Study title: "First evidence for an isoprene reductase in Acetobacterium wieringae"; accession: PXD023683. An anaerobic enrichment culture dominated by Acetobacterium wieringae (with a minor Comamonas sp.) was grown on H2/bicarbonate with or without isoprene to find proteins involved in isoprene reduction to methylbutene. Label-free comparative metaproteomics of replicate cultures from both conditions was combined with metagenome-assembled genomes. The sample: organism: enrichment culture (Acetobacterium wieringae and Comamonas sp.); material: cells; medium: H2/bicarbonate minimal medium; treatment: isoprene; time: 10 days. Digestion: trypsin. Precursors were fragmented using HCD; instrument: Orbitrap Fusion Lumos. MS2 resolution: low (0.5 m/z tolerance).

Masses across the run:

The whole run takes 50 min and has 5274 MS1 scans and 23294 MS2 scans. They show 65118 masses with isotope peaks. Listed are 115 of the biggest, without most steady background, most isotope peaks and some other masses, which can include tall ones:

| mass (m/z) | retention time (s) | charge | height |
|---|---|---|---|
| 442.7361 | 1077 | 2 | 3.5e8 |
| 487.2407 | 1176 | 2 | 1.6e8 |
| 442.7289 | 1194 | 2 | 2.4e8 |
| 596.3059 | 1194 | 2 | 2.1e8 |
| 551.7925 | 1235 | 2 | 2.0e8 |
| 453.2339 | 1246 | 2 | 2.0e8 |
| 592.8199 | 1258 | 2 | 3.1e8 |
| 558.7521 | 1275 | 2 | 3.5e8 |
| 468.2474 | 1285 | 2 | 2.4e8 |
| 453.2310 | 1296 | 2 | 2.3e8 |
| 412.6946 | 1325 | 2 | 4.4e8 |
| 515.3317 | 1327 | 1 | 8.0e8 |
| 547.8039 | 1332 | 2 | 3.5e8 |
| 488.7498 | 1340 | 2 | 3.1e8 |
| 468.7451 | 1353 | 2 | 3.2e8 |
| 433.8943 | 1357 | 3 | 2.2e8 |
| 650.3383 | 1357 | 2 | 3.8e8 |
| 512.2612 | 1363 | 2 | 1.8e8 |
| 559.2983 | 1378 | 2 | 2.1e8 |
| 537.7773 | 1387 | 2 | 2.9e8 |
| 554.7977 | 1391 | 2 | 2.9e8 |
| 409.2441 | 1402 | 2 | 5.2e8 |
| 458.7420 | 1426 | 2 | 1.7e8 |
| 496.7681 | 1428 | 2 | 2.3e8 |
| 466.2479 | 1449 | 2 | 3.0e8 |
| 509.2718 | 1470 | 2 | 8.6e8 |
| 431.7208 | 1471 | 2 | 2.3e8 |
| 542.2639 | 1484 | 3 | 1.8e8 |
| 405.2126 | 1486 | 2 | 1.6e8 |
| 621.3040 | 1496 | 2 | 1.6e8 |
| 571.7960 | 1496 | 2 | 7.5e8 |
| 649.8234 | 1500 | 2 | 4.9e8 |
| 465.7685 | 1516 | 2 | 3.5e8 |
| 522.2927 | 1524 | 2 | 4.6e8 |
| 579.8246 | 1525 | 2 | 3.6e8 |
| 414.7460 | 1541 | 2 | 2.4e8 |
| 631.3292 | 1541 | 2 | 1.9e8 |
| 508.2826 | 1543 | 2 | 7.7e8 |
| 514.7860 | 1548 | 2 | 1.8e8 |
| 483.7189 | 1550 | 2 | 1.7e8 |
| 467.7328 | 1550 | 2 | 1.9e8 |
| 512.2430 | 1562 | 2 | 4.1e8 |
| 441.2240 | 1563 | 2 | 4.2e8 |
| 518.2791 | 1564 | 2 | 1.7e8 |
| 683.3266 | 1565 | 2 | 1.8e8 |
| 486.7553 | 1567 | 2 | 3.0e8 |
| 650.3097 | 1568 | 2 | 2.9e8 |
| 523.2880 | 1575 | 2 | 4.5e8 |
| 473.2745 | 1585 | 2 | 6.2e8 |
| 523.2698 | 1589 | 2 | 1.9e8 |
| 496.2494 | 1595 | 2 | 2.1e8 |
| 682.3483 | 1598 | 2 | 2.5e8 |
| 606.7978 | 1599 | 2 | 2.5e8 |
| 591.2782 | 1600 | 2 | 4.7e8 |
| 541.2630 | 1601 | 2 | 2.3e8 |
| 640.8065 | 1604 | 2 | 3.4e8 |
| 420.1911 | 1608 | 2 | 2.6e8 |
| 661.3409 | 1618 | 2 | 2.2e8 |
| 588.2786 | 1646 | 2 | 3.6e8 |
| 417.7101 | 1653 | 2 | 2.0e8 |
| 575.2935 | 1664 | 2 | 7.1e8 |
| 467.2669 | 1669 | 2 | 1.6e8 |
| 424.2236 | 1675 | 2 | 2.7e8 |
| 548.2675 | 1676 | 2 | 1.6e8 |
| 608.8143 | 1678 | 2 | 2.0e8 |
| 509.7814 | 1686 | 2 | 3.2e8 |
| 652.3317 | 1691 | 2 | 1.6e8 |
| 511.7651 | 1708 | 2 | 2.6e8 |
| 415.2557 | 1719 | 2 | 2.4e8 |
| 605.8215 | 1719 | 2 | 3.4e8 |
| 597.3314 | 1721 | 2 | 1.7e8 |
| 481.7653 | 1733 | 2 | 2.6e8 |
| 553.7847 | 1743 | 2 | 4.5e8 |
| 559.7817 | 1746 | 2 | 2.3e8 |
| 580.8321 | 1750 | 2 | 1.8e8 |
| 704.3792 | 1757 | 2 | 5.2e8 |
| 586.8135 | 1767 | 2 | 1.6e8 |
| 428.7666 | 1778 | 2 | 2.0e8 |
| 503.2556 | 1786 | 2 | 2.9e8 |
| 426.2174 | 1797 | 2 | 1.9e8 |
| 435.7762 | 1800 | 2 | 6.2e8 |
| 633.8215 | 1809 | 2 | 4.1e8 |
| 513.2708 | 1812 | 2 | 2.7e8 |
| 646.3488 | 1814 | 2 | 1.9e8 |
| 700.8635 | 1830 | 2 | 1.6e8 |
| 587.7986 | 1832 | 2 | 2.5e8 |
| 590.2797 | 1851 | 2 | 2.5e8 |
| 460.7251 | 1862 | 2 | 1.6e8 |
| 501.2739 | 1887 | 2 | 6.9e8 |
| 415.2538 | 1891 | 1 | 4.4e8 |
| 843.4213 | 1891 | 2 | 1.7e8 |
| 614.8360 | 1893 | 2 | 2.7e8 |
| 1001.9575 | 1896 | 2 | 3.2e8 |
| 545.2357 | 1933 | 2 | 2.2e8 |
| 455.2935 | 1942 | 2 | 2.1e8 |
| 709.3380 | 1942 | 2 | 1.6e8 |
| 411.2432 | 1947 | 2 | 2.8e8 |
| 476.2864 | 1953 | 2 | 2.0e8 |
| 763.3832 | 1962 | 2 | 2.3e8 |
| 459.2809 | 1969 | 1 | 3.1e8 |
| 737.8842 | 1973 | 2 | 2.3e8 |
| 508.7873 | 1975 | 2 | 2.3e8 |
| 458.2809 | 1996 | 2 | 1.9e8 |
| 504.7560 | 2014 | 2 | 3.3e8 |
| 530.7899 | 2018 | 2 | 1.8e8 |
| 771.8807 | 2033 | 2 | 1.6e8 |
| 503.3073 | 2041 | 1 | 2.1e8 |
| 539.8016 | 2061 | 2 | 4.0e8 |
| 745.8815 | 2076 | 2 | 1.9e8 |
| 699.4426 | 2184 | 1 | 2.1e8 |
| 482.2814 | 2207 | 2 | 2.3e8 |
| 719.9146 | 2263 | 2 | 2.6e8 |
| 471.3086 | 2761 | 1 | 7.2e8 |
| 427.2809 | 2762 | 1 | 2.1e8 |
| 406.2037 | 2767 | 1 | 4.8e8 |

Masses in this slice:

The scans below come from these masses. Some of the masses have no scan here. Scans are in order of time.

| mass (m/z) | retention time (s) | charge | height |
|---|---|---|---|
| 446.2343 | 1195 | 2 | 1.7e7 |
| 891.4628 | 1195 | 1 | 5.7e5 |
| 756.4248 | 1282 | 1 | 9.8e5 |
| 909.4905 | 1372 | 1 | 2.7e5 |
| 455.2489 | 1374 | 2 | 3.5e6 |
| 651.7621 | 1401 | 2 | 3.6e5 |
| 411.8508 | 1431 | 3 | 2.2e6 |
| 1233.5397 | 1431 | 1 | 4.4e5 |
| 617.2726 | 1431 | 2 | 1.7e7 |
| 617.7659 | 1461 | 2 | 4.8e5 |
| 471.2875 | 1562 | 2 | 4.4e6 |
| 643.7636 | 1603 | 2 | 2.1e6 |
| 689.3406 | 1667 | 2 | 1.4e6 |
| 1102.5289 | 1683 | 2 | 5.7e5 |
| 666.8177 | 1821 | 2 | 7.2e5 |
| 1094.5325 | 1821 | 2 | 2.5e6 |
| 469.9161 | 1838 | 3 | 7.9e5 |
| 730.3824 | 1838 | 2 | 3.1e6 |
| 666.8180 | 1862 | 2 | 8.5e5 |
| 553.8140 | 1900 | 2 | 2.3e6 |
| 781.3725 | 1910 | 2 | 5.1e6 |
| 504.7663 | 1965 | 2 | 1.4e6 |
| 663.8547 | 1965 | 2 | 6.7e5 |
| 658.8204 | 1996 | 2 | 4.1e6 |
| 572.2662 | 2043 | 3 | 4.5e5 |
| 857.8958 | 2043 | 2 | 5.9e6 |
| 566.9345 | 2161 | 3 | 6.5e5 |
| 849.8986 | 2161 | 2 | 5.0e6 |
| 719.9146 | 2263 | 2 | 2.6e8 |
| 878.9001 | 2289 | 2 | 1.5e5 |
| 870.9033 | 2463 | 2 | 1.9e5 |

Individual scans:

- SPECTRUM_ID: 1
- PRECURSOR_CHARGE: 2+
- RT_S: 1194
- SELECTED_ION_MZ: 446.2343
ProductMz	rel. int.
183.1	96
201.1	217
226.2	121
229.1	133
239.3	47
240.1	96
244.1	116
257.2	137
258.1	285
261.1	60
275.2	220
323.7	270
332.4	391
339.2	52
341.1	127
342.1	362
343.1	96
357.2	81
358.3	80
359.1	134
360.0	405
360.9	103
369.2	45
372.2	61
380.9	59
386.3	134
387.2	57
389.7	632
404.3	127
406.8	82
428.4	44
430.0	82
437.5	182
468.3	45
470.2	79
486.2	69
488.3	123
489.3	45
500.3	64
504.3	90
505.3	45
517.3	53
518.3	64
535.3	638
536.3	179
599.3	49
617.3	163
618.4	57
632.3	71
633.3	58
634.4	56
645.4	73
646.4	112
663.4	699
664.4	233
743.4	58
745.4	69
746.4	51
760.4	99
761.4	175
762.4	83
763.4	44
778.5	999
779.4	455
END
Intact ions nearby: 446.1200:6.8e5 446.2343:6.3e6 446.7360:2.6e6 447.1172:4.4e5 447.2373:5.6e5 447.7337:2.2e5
Call: LDKMEQK 0.99
Ions assigned: 201.1 [a2], 229.1 [b2], 257.2 [y2-H2O], 258.1 [y2-NH3], 275.2 [y2], 332.4 [y5 2+], 339.2 [b3-H2O], 357.2 [b3], 386.3 [y3-H2O], 389.7 [y6 2+], 404.3 [y3], 437.5 [p-H2O 2+], 470.2 [b4-H2O], 488.3 [b4], 489.3 [b4 iso1], 517.3 [y4-H2O], 518.3 [y4-NH3], 535.3 [y4], 536.3 [y4 iso1], 599.3 [b5-H2O], 617.3 [b5], 618.4 [b5 iso1], 645.4 [y5-H2O], 646.4 [y5-NH3], 663.4 [y5], 664.4 [y5 iso1], 745.4 [b6], 760.4 [y6-H2O], 761.4 [y6-NH3], 762.4 [y6-NH3 iso1], 778.5 [y6], 779.4 [y6 iso1]

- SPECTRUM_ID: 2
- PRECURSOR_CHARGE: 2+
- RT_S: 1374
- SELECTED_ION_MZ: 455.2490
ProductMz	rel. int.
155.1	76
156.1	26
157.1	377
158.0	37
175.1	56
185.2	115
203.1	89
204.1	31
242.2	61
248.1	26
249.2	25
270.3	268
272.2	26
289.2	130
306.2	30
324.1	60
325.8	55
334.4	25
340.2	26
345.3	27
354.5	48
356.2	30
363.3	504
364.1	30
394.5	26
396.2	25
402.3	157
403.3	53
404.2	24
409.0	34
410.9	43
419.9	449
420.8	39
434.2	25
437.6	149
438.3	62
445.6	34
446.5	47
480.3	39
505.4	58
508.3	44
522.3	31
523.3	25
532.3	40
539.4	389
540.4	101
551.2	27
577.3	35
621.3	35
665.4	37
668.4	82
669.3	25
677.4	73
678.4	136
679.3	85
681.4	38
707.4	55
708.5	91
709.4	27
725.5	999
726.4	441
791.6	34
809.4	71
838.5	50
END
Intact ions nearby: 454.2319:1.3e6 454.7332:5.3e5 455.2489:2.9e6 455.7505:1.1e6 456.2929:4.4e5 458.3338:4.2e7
Call: ALGEHINR 0.99
Ions assigned: 157.1 [a2 or y1-H2O], 185.2 [b2], 242.2 [b3], 270.3 [y4 2+], 272.2 [y2-NH3], 289.2 [y2], 363.3 [y6 2+], 402.3 [y3], 403.3 [y3 iso1], 419.9 [y7 2+], 480.3 [a5], 508.3 [b5], 522.3 [y4-NH3], 539.4 [y4], 540.4 [y4 iso1], 668.4 [y5], 669.3 [y5 iso1], 708.5 [y6-NH3], 709.4 [y6-NH3 iso1], 725.5 [y6], 726.4 [y6 iso1], 838.5 [y7]

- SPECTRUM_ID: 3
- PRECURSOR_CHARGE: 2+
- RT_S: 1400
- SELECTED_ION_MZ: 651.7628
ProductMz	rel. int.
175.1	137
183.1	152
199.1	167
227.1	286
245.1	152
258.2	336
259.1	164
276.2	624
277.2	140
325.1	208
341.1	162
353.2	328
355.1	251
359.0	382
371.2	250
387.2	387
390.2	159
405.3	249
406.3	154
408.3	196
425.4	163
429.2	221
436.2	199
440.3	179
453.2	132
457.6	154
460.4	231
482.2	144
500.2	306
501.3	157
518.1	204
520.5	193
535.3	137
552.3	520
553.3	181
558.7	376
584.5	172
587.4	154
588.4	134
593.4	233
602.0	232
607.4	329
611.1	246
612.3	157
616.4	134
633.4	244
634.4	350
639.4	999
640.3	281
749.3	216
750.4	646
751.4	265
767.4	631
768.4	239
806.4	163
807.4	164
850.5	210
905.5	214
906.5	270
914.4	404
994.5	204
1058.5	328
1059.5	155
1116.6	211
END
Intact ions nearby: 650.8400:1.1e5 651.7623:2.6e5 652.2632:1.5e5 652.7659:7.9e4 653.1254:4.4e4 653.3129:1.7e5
Call: EDGSM[Oxidation]QSFEEK 0.99
Ions assigned: 227.1 [b2-H2O], 245.1 [b2], 258.2 [y2-H2O], 276.2 [y2], 371.2 [b4-H2O], 387.2 [y3-H2O], 405.3 [y3], 518.1 [b5-H2O], 535.3 [y4-NH3], 552.3 [y4], 553.3 [y4 iso1], 587.4 [y10 2+], 639.4 [y5], 640.3 [y5 iso1], 749.3 [y6-H2O], 750.4 [y6-NH3], 767.4 [y6], 768.4 [y6 iso1], 914.4 [y7], 1058.5 [y9], 1059.5 [y9 iso1]

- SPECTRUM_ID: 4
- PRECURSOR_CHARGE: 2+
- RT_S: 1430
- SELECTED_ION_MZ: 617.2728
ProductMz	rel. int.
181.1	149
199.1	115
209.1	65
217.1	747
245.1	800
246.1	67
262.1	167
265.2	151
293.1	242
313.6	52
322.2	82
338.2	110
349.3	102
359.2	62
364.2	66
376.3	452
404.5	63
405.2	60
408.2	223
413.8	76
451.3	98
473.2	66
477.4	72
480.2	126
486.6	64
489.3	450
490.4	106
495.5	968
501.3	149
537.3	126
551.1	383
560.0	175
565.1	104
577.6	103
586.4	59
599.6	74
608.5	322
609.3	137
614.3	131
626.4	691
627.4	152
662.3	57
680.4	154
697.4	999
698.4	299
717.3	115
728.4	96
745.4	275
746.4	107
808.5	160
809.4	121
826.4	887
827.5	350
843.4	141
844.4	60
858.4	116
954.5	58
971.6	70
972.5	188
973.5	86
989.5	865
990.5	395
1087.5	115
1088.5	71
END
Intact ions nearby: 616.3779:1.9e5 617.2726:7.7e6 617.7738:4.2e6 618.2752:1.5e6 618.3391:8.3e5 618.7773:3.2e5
Call: DEYEAHINDK 0.99
Ions assigned: 217.1 [a2], 245.1 [b2], 262.1 [y2], 313.6 [y5 2+], 349.3 [y6 2+], 359.2 [y3-NH3], 376.3 [y3], 408.2 [b3], 413.8 [y7 2+], 489.3 [y4], 490.4 [y4 iso1], 495.5 [y8 2+], 537.3 [b4], 560.0 [y9 2+], 608.5 [p-H2O 2+], 626.4 [y5], 627.4 [y5 iso1], 697.4 [y6], 698.4 [y6 iso1], 717.3 [a6], 745.4 [b6], 746.4 [b6 iso1], 808.5 [y7-H2O], 826.4 [y7], 827.5 [y7 iso1], 858.4 [b7], 954.5 [b8-H2O], 971.6 [y8-H2O], 972.5 [b8], 973.5 [b8 iso1], 989.5 [y8], 990.5 [y8 iso1], 1087.5 [b9], 1088.5 [b9 iso1]

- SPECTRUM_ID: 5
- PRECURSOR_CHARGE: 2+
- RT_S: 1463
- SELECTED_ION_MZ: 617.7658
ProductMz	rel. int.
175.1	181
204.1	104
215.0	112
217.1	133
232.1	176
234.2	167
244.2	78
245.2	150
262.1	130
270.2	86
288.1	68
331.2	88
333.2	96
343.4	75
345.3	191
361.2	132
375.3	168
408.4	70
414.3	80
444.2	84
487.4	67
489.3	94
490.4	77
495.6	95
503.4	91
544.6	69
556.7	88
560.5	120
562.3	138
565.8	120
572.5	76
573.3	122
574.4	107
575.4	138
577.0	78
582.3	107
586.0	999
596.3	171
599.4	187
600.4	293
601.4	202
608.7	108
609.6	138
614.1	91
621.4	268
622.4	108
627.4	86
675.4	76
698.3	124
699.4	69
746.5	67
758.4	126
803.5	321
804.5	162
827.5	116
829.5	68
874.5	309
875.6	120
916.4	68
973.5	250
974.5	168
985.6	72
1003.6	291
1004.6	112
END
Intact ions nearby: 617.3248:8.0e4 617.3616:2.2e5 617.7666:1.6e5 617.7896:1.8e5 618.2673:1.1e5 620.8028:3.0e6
Compared with scan 4, this peptide measures about 0.99 Da heavier. The peaks in common include that scan's b2, b3 and y2.
Call: DEYEAHIN[Deamidated]DK 0.98
Ions assigned: 217.1 [a2], 244.2 [y2-H2O], 245.2 [b2], 262.1 [y2], 408.4 [b3], 414.3 [y7 2+], 560.5 [y9 2+], 627.4 [y5], 698.3 [y6], 699.4 [y6 iso1], 827.5 [y7], 973.5 [b8], 974.5 [b8 iso1]

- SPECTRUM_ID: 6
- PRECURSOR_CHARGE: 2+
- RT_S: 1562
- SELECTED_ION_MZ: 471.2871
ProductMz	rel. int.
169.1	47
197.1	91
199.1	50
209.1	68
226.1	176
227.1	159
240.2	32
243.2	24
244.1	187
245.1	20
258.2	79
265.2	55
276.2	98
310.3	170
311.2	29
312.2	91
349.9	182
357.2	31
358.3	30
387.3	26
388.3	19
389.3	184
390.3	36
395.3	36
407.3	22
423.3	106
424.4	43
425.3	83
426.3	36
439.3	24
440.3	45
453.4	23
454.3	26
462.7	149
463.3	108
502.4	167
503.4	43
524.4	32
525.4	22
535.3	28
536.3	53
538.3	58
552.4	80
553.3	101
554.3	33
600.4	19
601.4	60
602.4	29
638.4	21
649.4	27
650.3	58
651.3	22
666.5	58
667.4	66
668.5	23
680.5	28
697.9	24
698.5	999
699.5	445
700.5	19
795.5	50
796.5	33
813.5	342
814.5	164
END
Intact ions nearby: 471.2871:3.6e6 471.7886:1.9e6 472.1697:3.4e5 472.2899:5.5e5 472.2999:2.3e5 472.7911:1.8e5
Call: KDPVILEK 0.99
Ions assigned: 226.1 [b2-H2O], 244.1 [b2], 258.2 [y2-H2O], 276.2 [y2], 349.9 [y6 2+], 389.3 [y3], 390.3 [y3 iso1], 423.3 [b4-NH3], 424.4 [b4-NH3 iso1], 440.3 [b4], 502.4 [y4], 503.4 [y4 iso1], 535.3 [b5-H2O], 536.3 [b5-NH3], 553.3 [b5], 554.3 [b5 iso1], 601.4 [y5], 602.4 [y5 iso1], 638.4 [a6], 649.4 [b6-NH3], 666.5 [b6], 680.5 [y6-H2O], 698.5 [y6], 699.5 [y6 iso1], 813.5 [y7], 814.5 [y7 iso1]

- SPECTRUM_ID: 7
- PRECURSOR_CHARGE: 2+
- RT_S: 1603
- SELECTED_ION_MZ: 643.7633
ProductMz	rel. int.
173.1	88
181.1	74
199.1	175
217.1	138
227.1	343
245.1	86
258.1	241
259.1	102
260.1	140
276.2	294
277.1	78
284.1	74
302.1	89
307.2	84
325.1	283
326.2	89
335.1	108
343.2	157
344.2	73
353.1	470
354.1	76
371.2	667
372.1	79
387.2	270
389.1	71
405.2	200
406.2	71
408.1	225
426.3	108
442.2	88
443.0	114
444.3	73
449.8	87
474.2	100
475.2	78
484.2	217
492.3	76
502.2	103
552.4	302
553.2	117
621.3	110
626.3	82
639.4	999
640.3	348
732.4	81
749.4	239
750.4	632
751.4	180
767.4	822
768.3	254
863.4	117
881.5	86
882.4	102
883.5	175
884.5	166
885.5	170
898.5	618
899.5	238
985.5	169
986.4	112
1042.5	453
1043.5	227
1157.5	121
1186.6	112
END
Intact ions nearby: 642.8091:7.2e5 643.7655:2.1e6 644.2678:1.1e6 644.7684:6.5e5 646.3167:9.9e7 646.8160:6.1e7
Compared with scan 3, the neutral mass is about 16.00 Da lighter. Recurring here: that scan's b2, y2, y3, y4, y5 and y6. Moved by the same mass: scan 3's y7 to 898.5, y9 to 1042.5.
Call: EDGSMQSFEEK 0.99
Ions assigned: 217.1 [a2], 227.1 [b2-H2O], 245.1 [b2], 276.2 [y2], 284.1 [b3-H2O], 302.1 [b3], 371.2 [b4-H2O], 372.1 [b4-H2O iso1], 387.2 [y3-H2O], 389.1 [b4], 405.2 [y3], 406.2 [y3 iso1], 449.8 [y7 2+], 492.3 [a5], 502.2 [b5-H2O], 552.4 [y4], 553.2 [y4 iso1], 621.3 [y5-H2O], 639.4 [y5], 640.3 [y5 iso1], 749.4 [y6-H2O], 750.4 [y6-NH3], 751.4 [y6-NH3 iso1], 767.4 [y6], 768.3 [y6 iso1], 881.5 [y7-NH3], 882.4 [b8], 898.5 [y7], 899.5 [y7 iso1], 985.5 [y8], 986.4 [y8 iso1], 1042.5 [y9], 1043.5 [y9 iso1], 1157.5 [y10]

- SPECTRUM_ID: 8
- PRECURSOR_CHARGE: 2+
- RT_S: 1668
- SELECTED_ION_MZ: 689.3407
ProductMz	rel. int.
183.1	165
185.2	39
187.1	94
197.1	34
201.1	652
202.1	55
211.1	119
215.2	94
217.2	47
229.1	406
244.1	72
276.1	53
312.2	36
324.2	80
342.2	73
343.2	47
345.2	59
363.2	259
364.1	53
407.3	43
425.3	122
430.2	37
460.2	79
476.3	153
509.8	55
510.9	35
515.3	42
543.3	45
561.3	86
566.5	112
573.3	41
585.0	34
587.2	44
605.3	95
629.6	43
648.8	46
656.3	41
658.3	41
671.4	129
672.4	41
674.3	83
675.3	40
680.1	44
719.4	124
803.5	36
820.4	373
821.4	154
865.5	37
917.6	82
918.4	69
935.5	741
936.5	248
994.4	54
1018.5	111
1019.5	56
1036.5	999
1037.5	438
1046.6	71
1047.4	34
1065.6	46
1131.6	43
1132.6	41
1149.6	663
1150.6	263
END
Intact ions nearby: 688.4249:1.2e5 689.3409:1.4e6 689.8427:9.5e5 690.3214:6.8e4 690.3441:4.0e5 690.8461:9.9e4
Call: EVLTDTNEISEK 0.99
Ions assigned: 201.1 [a2], 211.1 [b2-H2O], 229.1 [b2], 276.1 [y2], 324.2 [b3-H2O], 342.2 [b3], 345.2 [y3-H2O], 363.2 [y3], 364.1 [y3 iso1], 425.3 [b4-H2O], 476.3 [y4], 566.5 [y10-H2O 2+], 605.3 [y5], 719.4 [y6], 820.4 [y7], 821.4 [y7 iso1], 917.6 [y8-H2O], 935.5 [y8], 936.5 [y8 iso1], 1018.5 [y9-H2O], 1036.5 [y9], 1037.5 [y9 iso1], 1131.6 [y10-H2O], 1149.6 [y10], 1150.6 [y10 iso1]

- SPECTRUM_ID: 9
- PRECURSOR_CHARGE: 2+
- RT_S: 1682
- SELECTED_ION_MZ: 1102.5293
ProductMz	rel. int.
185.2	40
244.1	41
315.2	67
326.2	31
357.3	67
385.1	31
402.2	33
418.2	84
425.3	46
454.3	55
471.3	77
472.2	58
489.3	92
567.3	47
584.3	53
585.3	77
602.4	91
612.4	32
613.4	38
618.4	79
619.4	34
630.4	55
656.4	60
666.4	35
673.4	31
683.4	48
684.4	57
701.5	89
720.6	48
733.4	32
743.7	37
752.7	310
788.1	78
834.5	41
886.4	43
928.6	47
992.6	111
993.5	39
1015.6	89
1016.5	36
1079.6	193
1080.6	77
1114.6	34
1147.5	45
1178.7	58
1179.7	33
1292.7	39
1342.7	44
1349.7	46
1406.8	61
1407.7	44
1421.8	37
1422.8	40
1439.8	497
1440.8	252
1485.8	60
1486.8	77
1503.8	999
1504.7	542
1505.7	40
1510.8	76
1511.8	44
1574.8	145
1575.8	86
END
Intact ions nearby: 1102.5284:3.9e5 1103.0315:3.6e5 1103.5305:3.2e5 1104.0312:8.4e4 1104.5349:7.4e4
Call: LVSSNEAPGGNVSGTTDM[Oxidation]NPIK 0.99
Ions assigned: 185.2 [a2], 357.3 [y3], 454.3 [y4-NH3], 471.3 [y4], 602.4 [a6], 612.4 [b6-H2O], 613.4 [b6-NH3], 618.4 [y5], 619.4 [y5 iso1], 630.4 [b6], 673.4 [a7], 683.4 [b7-H2O], 684.4 [b7-NH3], 701.5 [b7], 733.4 [y6], 752.7 [y15 2+], 788.1 [y16 2+], 834.5 [y7], 992.6 [y9], 993.5 [y9 iso1], 1079.6 [y10], 1080.6 [y10 iso1], 1178.7 [y11], 1179.7 [y11 iso1], 1292.7 [y12], 1342.7 [a15], 1349.7 [y13], 1406.8 [y14], 1407.7 [y14 iso1], 1485.8 [y15-H2O], 1486.8 [y15-NH3], 1503.8 [y15], 1504.7 [y15 iso1], 1574.8 [y16], 1575.8 [y16 iso1]

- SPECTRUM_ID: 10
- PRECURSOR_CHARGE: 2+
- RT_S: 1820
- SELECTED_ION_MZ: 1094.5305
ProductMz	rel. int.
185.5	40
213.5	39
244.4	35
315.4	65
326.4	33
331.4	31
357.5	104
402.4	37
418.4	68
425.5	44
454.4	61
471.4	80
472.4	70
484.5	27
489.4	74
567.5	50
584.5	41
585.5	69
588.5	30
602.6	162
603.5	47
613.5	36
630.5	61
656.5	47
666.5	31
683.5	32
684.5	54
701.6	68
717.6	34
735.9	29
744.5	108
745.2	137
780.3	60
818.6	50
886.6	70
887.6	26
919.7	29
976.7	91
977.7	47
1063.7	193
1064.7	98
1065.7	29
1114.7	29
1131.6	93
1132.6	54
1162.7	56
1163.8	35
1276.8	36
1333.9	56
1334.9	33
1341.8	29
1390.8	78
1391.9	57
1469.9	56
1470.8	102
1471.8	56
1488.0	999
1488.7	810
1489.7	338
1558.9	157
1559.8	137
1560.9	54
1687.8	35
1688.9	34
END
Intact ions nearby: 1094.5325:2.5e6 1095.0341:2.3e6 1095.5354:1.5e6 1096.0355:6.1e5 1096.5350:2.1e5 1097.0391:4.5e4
Compared with scan 9, the neutral mass is about 16.00 Da lighter. The peaks in common include that scan's b6, b7, y3 and y4. Moved by the same mass: that scan's y5 to 602.6, y6 to 717.6, y7 to 818.6, y9 to 976.7, y10 to 1063.7.
Call: LVSSNEAPGGNVSGTTDMNPIK 0.99
Ions assigned: 185.5 [a2], 213.5 [b2], 357.5 [y3], 454.4 [y4-NH3], 471.4 [y4], 484.5 [b5-NH3], 584.5 [y5-H2O], 585.5 [y5-NH3], 602.6 [y5], 603.5 [y5 iso1], 613.5 [b6-NH3], 630.5 [b6], 683.5 [b7-H2O], 684.5 [b7-NH3], 701.6 [b7], 717.6 [y6], 744.5 [y15 2+], 780.3 [y16 2+], 818.6 [y7], 919.7 [y8], 976.7 [y9], 977.7 [y9 iso1], 1063.7 [y10], 1064.7 [y10 iso1], 1162.7 [y11], 1163.8 [y11 iso1], 1276.8 [y12], 1333.9 [y13], 1334.9 [y13 iso1], 1390.8 [y14], 1391.9 [y14 iso1], 1469.9 [y15-H2O], 1470.8 [y15-NH3], 1488.0 [y15], 1558.9 [y16], 1559.8 [y16 iso1], 1687.8 [y17], 1688.9 [y17 iso1]

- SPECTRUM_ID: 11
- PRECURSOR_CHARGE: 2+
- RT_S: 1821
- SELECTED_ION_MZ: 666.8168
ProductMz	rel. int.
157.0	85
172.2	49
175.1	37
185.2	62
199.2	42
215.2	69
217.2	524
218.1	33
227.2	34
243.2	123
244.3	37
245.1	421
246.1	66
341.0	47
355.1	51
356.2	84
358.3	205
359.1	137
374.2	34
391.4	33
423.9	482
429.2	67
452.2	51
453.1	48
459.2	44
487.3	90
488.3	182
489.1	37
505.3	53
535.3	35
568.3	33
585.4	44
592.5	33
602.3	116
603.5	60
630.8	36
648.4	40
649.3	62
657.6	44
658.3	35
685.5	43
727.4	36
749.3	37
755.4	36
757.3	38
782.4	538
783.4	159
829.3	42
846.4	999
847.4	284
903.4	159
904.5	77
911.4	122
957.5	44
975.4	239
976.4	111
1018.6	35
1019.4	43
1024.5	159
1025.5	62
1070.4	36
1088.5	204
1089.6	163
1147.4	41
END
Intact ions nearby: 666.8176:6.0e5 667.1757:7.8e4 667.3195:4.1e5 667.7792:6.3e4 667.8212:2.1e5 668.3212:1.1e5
Call: MLLEPM[Oxidation]NPSER 0.99
Ions assigned: 157.0 [y1-H2O], 175.1 [y1], 217.2 [a2], 227.2 [b2-H2O], 245.1 [b2], 358.3 [b3], 374.2 [y3-NH3], 423.9 [y7 2+], 487.3 [b4], 488.3 [y4], 585.4 [y5-NH3], 602.3 [y5], 603.5 [y5 iso1], 749.3 [y6], 829.3 [y7-NH3], 846.4 [y7], 847.4 [y7 iso1], 957.5 [y8-H2O], 975.4 [y8], 976.4 [y8 iso1], 1088.5 [y9], 1089.6 [y9 iso1]

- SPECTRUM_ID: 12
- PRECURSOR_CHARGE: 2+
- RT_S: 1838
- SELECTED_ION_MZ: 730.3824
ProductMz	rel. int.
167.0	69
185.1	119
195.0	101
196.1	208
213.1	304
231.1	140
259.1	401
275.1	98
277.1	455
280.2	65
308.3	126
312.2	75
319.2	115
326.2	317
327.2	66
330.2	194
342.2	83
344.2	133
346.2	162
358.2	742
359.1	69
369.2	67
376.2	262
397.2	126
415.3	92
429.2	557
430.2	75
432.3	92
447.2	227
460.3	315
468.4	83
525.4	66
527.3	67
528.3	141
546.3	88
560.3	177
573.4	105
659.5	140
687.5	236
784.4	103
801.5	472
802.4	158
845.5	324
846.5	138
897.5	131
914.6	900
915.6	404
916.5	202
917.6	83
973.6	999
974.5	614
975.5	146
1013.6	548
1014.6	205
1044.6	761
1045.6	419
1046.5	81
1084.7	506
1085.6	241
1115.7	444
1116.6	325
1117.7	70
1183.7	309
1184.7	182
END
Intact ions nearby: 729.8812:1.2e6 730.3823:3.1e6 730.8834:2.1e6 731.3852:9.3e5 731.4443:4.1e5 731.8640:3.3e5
Call: EM[Oxidation]VAVLNNINAQK 0.99
Ions assigned: 259.1 [b2-H2O], 275.1 [y2], 277.1 [b2], 344.2 [y6 2+], 346.2 [y3], 358.2 [b3-H2O], 359.1 [b3-H2O iso1], 376.2 [b3], 429.2 [b4-H2O], 447.2 [b4], 460.3 [y4], 528.3 [b5-H2O], 546.3 [b5], 573.4 [y5], 659.5 [b6], 687.5 [y6], 784.4 [y7-NH3], 801.5 [y7], 802.4 [y7 iso1], 897.5 [y8-NH3], 914.6 [y8], 915.6 [y8 iso1], 1013.6 [y9], 1014.6 [y9 iso1], 1084.7 [y10], 1085.6 [y10 iso1], 1183.7 [y11], 1184.7 [y11 iso1]

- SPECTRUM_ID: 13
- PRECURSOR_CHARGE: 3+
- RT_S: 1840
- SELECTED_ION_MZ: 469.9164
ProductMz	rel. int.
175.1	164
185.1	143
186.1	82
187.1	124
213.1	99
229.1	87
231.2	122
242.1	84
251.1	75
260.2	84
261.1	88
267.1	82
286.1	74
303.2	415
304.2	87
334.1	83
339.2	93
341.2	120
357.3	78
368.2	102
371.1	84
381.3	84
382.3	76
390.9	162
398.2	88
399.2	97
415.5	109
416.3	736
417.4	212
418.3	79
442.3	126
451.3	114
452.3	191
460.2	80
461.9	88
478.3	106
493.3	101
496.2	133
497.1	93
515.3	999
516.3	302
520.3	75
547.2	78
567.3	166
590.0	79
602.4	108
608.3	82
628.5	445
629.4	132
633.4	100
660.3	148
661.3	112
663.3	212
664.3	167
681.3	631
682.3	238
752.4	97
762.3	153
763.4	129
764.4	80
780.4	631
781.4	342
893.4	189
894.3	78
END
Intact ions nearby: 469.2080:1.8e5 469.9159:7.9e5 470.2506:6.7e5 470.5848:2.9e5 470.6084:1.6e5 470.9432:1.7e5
Call: EHNDANVLVLGAR 0.99
Ions assigned: 175.1 [y1], 267.1 [b2], 286.1 [y3-NH3], 303.2 [y3], 341.2 [b6 2+], 390.9 [b7 2+], 398.2 [y4-H2O], 399.2 [y4-NH3], 416.3 [y4], 417.4 [y4 iso1], 496.2 [b4], 515.3 [y5], 516.3 [y5 iso1], 567.3 [b5], 628.5 [y6], 629.4 [y6 iso1], 663.3 [b6-H2O], 681.3 [b6], 682.3 [b6 iso1], 762.3 [b7-H2O], 780.4 [b7], 781.4 [b7 iso1], 893.4 [b8], 894.3 [b8 iso1]

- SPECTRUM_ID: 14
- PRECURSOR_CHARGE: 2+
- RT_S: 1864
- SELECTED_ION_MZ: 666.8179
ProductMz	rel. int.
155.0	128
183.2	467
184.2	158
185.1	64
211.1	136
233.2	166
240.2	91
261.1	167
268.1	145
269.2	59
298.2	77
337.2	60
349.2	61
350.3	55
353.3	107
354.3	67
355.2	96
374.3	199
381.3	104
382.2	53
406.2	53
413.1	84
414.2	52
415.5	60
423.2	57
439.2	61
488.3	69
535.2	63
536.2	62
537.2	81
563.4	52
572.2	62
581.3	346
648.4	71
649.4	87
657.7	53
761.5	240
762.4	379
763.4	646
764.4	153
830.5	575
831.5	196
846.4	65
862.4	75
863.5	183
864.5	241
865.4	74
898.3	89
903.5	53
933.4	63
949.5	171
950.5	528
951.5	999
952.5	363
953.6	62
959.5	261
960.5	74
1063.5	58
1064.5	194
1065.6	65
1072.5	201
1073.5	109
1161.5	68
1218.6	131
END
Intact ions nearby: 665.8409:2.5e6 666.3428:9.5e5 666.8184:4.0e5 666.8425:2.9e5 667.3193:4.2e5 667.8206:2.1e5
Call: M[Oxidation]LLEPMNPSER 0.90
Ions assigned: 233.2 [a2], 261.1 [b2], 374.3 [b3], 488.3 [y4], 830.5 [y7], 831.5 [y7 iso1], 959.5 [y8], 960.5 [y8 iso1], 1072.5 [y9], 1073.5 [y9 iso1]

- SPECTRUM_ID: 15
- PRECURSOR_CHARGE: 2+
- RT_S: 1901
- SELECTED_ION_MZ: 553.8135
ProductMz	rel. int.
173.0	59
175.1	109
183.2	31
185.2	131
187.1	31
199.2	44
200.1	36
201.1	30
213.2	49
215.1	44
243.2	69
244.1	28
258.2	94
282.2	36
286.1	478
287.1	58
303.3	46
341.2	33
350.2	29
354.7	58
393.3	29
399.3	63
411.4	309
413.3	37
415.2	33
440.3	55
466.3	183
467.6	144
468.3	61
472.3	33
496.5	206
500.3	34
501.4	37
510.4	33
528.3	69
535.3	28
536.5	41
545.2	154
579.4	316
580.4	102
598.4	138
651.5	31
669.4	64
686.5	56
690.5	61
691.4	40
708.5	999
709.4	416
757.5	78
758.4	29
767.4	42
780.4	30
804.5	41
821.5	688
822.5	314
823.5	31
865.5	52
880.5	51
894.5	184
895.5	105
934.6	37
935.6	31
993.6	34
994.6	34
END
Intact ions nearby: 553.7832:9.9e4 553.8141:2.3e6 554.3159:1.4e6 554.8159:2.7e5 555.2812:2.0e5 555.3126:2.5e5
Call: DGLIEIYKR 0.99
Ions assigned: 173.0 [b2], 175.1 [y1], 258.2 [a3], 286.1 [b3], 303.3 [y2], 354.7 [y5 2+], 399.3 [b4], 411.4 [y6 2+], 466.3 [y3], 496.5 [y8 2+], 510.4 [b5-H2O], 528.3 [b5], 545.2 [p-H2O 2+], 579.4 [y4], 580.4 [y4 iso1], 690.5 [y5-H2O], 708.5 [y5], 709.4 [y5 iso1], 821.5 [y6], 822.5 [y6 iso1], 934.6 [y7]

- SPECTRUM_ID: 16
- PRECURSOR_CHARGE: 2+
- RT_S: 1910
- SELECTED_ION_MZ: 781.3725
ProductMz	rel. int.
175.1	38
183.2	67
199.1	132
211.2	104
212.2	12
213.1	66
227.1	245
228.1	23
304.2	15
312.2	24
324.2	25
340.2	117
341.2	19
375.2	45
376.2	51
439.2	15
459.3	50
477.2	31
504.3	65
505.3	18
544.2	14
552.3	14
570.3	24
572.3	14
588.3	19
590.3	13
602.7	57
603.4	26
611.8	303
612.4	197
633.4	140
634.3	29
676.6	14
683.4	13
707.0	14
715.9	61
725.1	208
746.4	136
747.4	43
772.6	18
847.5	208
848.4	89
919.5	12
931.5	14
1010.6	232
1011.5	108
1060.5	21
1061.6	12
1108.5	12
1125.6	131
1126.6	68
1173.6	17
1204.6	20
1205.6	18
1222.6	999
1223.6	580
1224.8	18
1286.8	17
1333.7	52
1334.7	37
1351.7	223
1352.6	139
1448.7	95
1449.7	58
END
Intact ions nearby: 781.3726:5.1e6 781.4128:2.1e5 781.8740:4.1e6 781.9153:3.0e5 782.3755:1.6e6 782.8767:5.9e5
Call: IPEPDYTIEEAER 0.99
Ions assigned: 175.1 [y1], 183.2 [a2], 211.2 [b2], 312.2 [a3], 340.2 [b3], 375.2 [y3], 504.3 [y4], 505.3 [y4 iso1], 552.3 [b5], 611.8 [y10 2+], 633.4 [y5], 634.3 [y5 iso1], 715.9 [y12-H2O 2+], 725.1 [y12 2+], 746.4 [y6], 747.4 [y6 iso1], 847.5 [y7], 848.4 [y7 iso1], 1010.6 [y8], 1011.5 [y8 iso1], 1125.6 [y9], 1126.6 [y9 iso1], 1204.6 [y10-H2O], 1222.6 [y10], 1223.6 [y10 iso1], 1333.7 [y11-H2O], 1351.7 [y11], 1352.6 [y11 iso1], 1448.7 [y12], 1449.7 [y12 iso1]

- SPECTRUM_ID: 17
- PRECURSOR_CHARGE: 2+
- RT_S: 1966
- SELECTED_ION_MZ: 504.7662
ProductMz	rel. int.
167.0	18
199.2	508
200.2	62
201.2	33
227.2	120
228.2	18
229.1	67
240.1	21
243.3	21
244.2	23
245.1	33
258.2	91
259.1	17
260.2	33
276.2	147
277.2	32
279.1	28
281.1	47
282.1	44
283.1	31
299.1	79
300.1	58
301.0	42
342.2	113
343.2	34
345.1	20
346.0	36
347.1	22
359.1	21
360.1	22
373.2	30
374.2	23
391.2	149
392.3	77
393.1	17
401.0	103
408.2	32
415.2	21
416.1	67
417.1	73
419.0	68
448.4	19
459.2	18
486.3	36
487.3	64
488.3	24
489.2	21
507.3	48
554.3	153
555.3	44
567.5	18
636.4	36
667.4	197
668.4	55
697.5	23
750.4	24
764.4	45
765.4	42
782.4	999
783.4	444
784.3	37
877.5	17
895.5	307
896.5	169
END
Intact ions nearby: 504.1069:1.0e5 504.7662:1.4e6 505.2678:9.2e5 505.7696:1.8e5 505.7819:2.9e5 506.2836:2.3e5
Call: LLDLYDEK 0.99
Ions assigned: 199.2 [a2], 227.2 [b2], 258.2 [y2-H2O], 276.2 [y2], 342.2 [b3], 373.2 [y3-H2O], 391.2 [y3], 554.3 [y4], 555.3 [y4 iso1], 667.4 [y5], 668.4 [y5 iso1], 764.4 [y6-H2O], 782.4 [y6], 783.4 [y6 iso1], 877.5 [y7-H2O], 895.5 [y7], 896.5 [y7 iso1]

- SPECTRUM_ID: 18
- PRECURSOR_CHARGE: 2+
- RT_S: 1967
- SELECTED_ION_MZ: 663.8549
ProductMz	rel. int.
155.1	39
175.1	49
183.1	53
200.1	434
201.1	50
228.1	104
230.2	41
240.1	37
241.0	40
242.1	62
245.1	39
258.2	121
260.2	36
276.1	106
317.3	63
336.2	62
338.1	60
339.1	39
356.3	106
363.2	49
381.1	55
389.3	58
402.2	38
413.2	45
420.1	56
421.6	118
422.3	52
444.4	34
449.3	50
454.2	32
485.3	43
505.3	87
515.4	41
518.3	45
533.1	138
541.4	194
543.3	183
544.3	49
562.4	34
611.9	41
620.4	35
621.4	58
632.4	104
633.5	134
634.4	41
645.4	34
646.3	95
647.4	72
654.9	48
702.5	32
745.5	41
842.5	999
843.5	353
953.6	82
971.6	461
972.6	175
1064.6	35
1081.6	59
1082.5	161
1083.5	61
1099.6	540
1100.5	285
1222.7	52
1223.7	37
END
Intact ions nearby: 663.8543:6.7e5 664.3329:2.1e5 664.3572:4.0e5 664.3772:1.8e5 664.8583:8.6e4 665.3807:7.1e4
Call: NIQEPLNELTR 0.99
Ions assigned: 175.1 [y1], 200.1 [a2], 228.1 [b2], 258.2 [y2-H2O], 276.1 [y2], 356.3 [b3], 389.3 [y3], 421.6 [y7 2+], 485.3 [b4], 518.3 [y4], 541.4 [y9-H2O 2+], 632.4 [y5], 654.9 [p-H2O 2+], 745.5 [y6], 842.5 [y7], 843.5 [y7 iso1], 953.6 [y8-H2O], 971.6 [y8], 972.6 [y8 iso1], 1081.6 [y9-H2O], 1082.5 [y9-NH3], 1083.5 [y9-NH3 iso1], 1099.6 [y9], 1100.5 [y9 iso1]

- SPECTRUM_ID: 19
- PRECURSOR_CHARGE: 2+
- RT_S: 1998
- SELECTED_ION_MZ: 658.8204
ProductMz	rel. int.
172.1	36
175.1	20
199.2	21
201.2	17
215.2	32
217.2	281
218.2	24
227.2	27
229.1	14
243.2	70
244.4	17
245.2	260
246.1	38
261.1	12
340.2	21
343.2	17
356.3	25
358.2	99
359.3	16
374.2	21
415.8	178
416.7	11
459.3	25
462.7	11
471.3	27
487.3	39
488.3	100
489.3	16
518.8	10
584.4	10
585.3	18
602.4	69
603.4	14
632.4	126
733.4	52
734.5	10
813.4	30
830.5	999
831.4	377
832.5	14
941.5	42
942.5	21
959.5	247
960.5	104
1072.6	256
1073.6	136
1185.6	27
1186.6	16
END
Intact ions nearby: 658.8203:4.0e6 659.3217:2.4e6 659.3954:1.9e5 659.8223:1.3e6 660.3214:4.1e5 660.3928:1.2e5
Against scan 11, the neutral mass is about 15.99 Da lighter. Recurring here: scan 11's b2, b3, b4, y4 and y5. Shifted by that mass, divided by the ion's charge: scan 11's y6 to 733.4, y7 to 830.5, y7 2+ to 415.8, y8 to 959.5, y9 to 1072.6.
Call: MLLEPMNPSER 0.99
Ions assigned: 217.2 [a2], 227.2 [b2-H2O], 245.2 [b2], 340.2 [b3-H2O], 358.2 [b3], 359.3 [b3 iso1], 374.2 [y3-NH3], 415.8 [y7 2+], 459.3 [a4], 487.3 [b4], 488.3 [y4], 489.3 [y4 iso1], 602.4 [y5], 603.4 [y5 iso1], 733.4 [y6], 734.5 [y6 iso1], 813.4 [y7-NH3], 830.5 [y7], 831.4 [y7 iso1], 941.5 [y8-H2O], 959.5 [y8], 960.5 [y8 iso1], 1072.6 [y9], 1073.6 [y9 iso1], 1185.6 [y10], 1186.6 [y10 iso1]

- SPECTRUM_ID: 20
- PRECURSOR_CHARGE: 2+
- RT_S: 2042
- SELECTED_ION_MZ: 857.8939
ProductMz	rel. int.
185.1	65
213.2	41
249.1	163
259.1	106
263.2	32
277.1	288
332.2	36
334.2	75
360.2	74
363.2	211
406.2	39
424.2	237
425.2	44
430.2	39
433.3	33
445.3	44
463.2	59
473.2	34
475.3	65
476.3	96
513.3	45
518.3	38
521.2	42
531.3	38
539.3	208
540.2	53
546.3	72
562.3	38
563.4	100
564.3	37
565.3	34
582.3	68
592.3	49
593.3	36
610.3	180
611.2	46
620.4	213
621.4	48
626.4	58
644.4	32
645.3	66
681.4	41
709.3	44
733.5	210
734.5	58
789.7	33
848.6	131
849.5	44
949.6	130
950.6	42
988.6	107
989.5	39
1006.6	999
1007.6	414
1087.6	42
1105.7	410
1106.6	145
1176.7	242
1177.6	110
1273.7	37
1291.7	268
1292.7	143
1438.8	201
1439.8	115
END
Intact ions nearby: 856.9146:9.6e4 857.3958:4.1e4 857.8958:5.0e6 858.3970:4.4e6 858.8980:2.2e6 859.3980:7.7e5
Call: M[Oxidation]EFDAVGTDLGSISEK 0.99
Ions assigned: 249.1 [a2], 259.1 [b2-H2O], 277.1 [b2], 363.2 [y3], 406.2 [b3-H2O], 424.2 [b3], 425.2 [b3 iso1], 475.3 [y9 2+], 476.3 [y4], 521.2 [b4-H2O], 539.3 [b4], 540.2 [b4 iso1], 546.3 [y5-NH3], 563.4 [y5], 564.3 [y5 iso1], 582.3 [a5], 592.3 [b5-H2O], 610.3 [b5], 611.2 [b5 iso1], 620.4 [y6], 621.4 [y6 iso1], 681.4 [a6], 709.3 [b6], 733.5 [y7], 734.5 [y7 iso1], 848.6 [y8], 849.5 [y8 iso1], 949.6 [y9], 950.6 [y9 iso1], 988.6 [y10-H2O], 1006.6 [y10], 1007.6 [y10 iso1], 1087.6 [y11-H2O], 1105.7 [y11], 1106.6 [y11 iso1], 1176.7 [y12], 1177.6 [y12 iso1], 1273.7 [y13-H2O], 1291.7 [y13], 1292.7 [y13 iso1], 1438.8 [y14]

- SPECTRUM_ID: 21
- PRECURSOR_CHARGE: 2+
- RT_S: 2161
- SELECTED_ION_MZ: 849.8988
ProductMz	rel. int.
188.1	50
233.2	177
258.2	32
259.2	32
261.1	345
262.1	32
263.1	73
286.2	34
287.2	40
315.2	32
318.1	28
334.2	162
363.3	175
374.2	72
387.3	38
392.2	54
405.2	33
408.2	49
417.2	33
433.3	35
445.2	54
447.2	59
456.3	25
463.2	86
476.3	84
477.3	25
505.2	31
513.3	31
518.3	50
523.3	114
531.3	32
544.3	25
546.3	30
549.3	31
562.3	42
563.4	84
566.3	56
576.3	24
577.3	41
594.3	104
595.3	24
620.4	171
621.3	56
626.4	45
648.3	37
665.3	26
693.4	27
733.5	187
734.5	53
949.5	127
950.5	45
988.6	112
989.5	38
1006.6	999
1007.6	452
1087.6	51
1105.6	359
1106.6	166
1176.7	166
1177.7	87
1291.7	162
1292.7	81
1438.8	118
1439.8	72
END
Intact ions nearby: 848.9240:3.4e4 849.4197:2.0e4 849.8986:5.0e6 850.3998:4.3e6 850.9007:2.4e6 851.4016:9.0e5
Relative to scan 20, this peptide measures about 15.99 Da lighter. The peaks in common include that scan's y6, y7, y9, y10, y11, y12, y13 and y14. Moved by the same mass: that scan's b2 to 261.1, b3 to 408.2, b4 to 523.3, b5 to 594.3, b6 to 693.4.
Call: MEFDAVGTDLGSISEK 0.99
Ions assigned: 233.2 [a2], 258.2 [y2-H2O], 259.2 [y2-NH3], 261.1 [b2], 363.3 [y3], 408.2 [b3], 476.3 [y4], 477.3 [y4 iso1], 505.2 [b4-H2O], 523.3 [b4], 546.3 [y5-NH3], 563.4 [y5], 566.3 [a5], 576.3 [b5-H2O], 577.3 [b5-NH3], 594.3 [b5], 595.3 [b5 iso1], 620.4 [y6], 621.3 [y6 iso1], 665.3 [a6], 693.4 [b6], 733.5 [y7], 734.5 [y7 iso1], 949.5 [y9], 950.5 [y9 iso1], 988.6 [y10-H2O], 1006.6 [y10], 1007.6 [y10 iso1], 1087.6 [y11-H2O], 1105.6 [y11], 1106.6 [y11 iso1], 1176.7 [y12], 1177.7 [y12 iso1], 1291.7 [y13], 1292.7 [y13 iso1], 1438.8 [y14], 1439.8 [y14 iso1]

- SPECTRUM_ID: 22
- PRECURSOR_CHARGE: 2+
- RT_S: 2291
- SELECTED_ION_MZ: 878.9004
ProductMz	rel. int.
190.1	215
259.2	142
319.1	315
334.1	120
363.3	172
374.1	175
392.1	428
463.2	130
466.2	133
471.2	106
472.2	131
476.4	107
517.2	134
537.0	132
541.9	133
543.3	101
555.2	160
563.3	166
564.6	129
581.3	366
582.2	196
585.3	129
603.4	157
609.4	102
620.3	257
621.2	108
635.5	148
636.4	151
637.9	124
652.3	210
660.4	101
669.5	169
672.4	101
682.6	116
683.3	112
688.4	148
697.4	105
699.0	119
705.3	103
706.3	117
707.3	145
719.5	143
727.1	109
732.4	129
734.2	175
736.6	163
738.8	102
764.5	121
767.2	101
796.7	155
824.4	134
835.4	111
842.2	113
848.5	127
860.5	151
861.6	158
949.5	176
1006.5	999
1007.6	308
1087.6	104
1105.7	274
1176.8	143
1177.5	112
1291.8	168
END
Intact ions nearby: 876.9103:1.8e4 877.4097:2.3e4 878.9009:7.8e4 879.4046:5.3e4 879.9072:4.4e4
Against scan 20, this peptide measures about 42.01 Da heavier. Shared peaks include scan 20's y3, y4, y6, y8, y9, y10, y11 and y13. Moved by the same mass: that scan's b2 to 319.1, b3 to 466.2, b4 to 581.3, b5 to 652.3.
Call: [Acetyl]-M[Oxidation]EFDAVGTDLGSISEK 0.99
Ions assigned: 190.1 [b1], 259.2 [y2-NH3], 319.1 [b2], 363.3 [y3], 466.2 [b3], 476.4 [y4], 563.3 [b4-H2O or y5], 581.3 [b4], 603.4 [y6-NH3], 620.3 [y6], 621.2 [y6 iso1], 652.3 [b5], 848.5 [y8], 949.5 [y9], 1006.5 [y10], 1007.6 [y10 iso1], 1087.6 [y11-H2O], 1105.7 [y11], 1291.8 [y13]

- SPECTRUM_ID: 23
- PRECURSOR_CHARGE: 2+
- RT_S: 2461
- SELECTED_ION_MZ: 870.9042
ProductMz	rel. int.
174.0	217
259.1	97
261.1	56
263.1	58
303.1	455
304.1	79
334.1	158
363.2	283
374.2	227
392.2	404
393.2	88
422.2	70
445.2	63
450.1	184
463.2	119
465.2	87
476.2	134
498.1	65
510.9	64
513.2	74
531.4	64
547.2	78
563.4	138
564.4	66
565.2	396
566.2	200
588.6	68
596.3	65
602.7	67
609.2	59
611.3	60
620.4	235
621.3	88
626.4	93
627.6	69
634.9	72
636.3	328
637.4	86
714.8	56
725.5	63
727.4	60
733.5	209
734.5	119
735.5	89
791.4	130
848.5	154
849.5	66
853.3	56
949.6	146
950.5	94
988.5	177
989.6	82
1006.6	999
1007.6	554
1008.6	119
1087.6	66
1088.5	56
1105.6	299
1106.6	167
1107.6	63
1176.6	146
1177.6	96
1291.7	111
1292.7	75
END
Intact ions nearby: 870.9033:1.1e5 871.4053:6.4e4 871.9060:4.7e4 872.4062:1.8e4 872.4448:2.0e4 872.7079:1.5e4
Compared with scan 22, the neutral mass is about 15.99 Da lighter. Recurring here: scan 22's y3, y4, y6, y8, y9, y10, y11 and y13. Moved by the same mass: scan 22's b1 to 174.0, b2 to 303.1, b3 to 450.1, b4 to 565.2, b5 to 636.3.
Call: [Acetyl]-MEFDAVGTDLGSISEK 0.99
Ions assigned: 174.0 [b1], 259.1 [y2-NH3], 303.1 [b2], 363.2 [y3], 422.2 [a3], 450.1 [b3], 476.2 [y4], 547.2 [b4-H2O], 563.4 [y5], 564.4 [y5 iso1], 565.2 [b4], 566.2 [b4 iso1], 620.4 [y6], 621.3 [y6 iso1], 636.3 [b5], 637.4 [b5 iso1], 733.5 [y7], 734.5 [y7 iso1], 848.5 [y8], 849.5 [y8 iso1], 949.6 [y9], 950.5 [y9 iso1], 988.5 [y10-H2O], 989.6 [y10-H2O iso1], 1006.6 [y10], 1007.6 [y10 iso1], 1087.6 [y11-H2O], 1105.6 [y11], 1106.6 [y11 iso1], 1176.6 [y12], 1177.6 [y12 iso1], 1291.7 [y13], 1292.7 [y13 iso1]

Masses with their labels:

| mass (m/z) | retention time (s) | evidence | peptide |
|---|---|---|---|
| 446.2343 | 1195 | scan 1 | LDKMEQK |
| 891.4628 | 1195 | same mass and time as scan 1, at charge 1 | LDKMEQK |
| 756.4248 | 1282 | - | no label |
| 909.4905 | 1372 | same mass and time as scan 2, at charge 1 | ALGEHINR |
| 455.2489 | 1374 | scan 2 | ALGEHINR |
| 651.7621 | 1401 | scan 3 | EDGSM[Oxidation]QSFEEK |
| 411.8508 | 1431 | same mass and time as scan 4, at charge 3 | DEYEAHINDK |
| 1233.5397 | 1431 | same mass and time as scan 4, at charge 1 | DEYEAHINDK |
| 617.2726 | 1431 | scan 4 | DEYEAHINDK |
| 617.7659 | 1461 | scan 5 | DEYEAHIN[Deamidated]DK |
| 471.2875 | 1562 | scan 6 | KDPVILEK |
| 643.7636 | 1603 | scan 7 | EDGSMQSFEEK |
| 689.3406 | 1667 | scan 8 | EVLTDTNEISEK |
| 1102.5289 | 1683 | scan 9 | LVSSNEAPGGNVSGTTDM[Oxidation]NPIK |
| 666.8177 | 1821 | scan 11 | MLLEPM[Oxidation]NPSER |
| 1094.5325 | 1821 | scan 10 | LVSSNEAPGGNVSGTTDMNPIK |
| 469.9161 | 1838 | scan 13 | EHNDANVLVLGAR |
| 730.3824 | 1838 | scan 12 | EM[Oxidation]VAVLNNINAQK |
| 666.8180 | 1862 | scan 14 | M[Oxidation]LLEPMNPSER |
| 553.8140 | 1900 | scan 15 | DGLIEIYKR |
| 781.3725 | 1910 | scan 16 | IPEPDYTIEEAER |
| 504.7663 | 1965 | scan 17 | LLDLYDEK |
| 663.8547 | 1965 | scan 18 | NIQEPLNELTR |
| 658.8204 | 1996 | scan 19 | MLLEPMNPSER |
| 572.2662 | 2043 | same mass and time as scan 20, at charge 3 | M[Oxidation]EFDAVGTDLGSISEK |
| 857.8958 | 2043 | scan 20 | M[Oxidation]EFDAVGTDLGSISEK |
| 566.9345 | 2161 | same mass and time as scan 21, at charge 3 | MEFDAVGTDLGSISEK |
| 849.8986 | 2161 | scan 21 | MEFDAVGTDLGSISEK |
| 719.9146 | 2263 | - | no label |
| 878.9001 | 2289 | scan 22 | [Acetyl]-M[Oxidation]EFDAVGTDLGSISEK |
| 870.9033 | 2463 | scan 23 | [Acetyl]-MEFDAVGTDLGSISEK |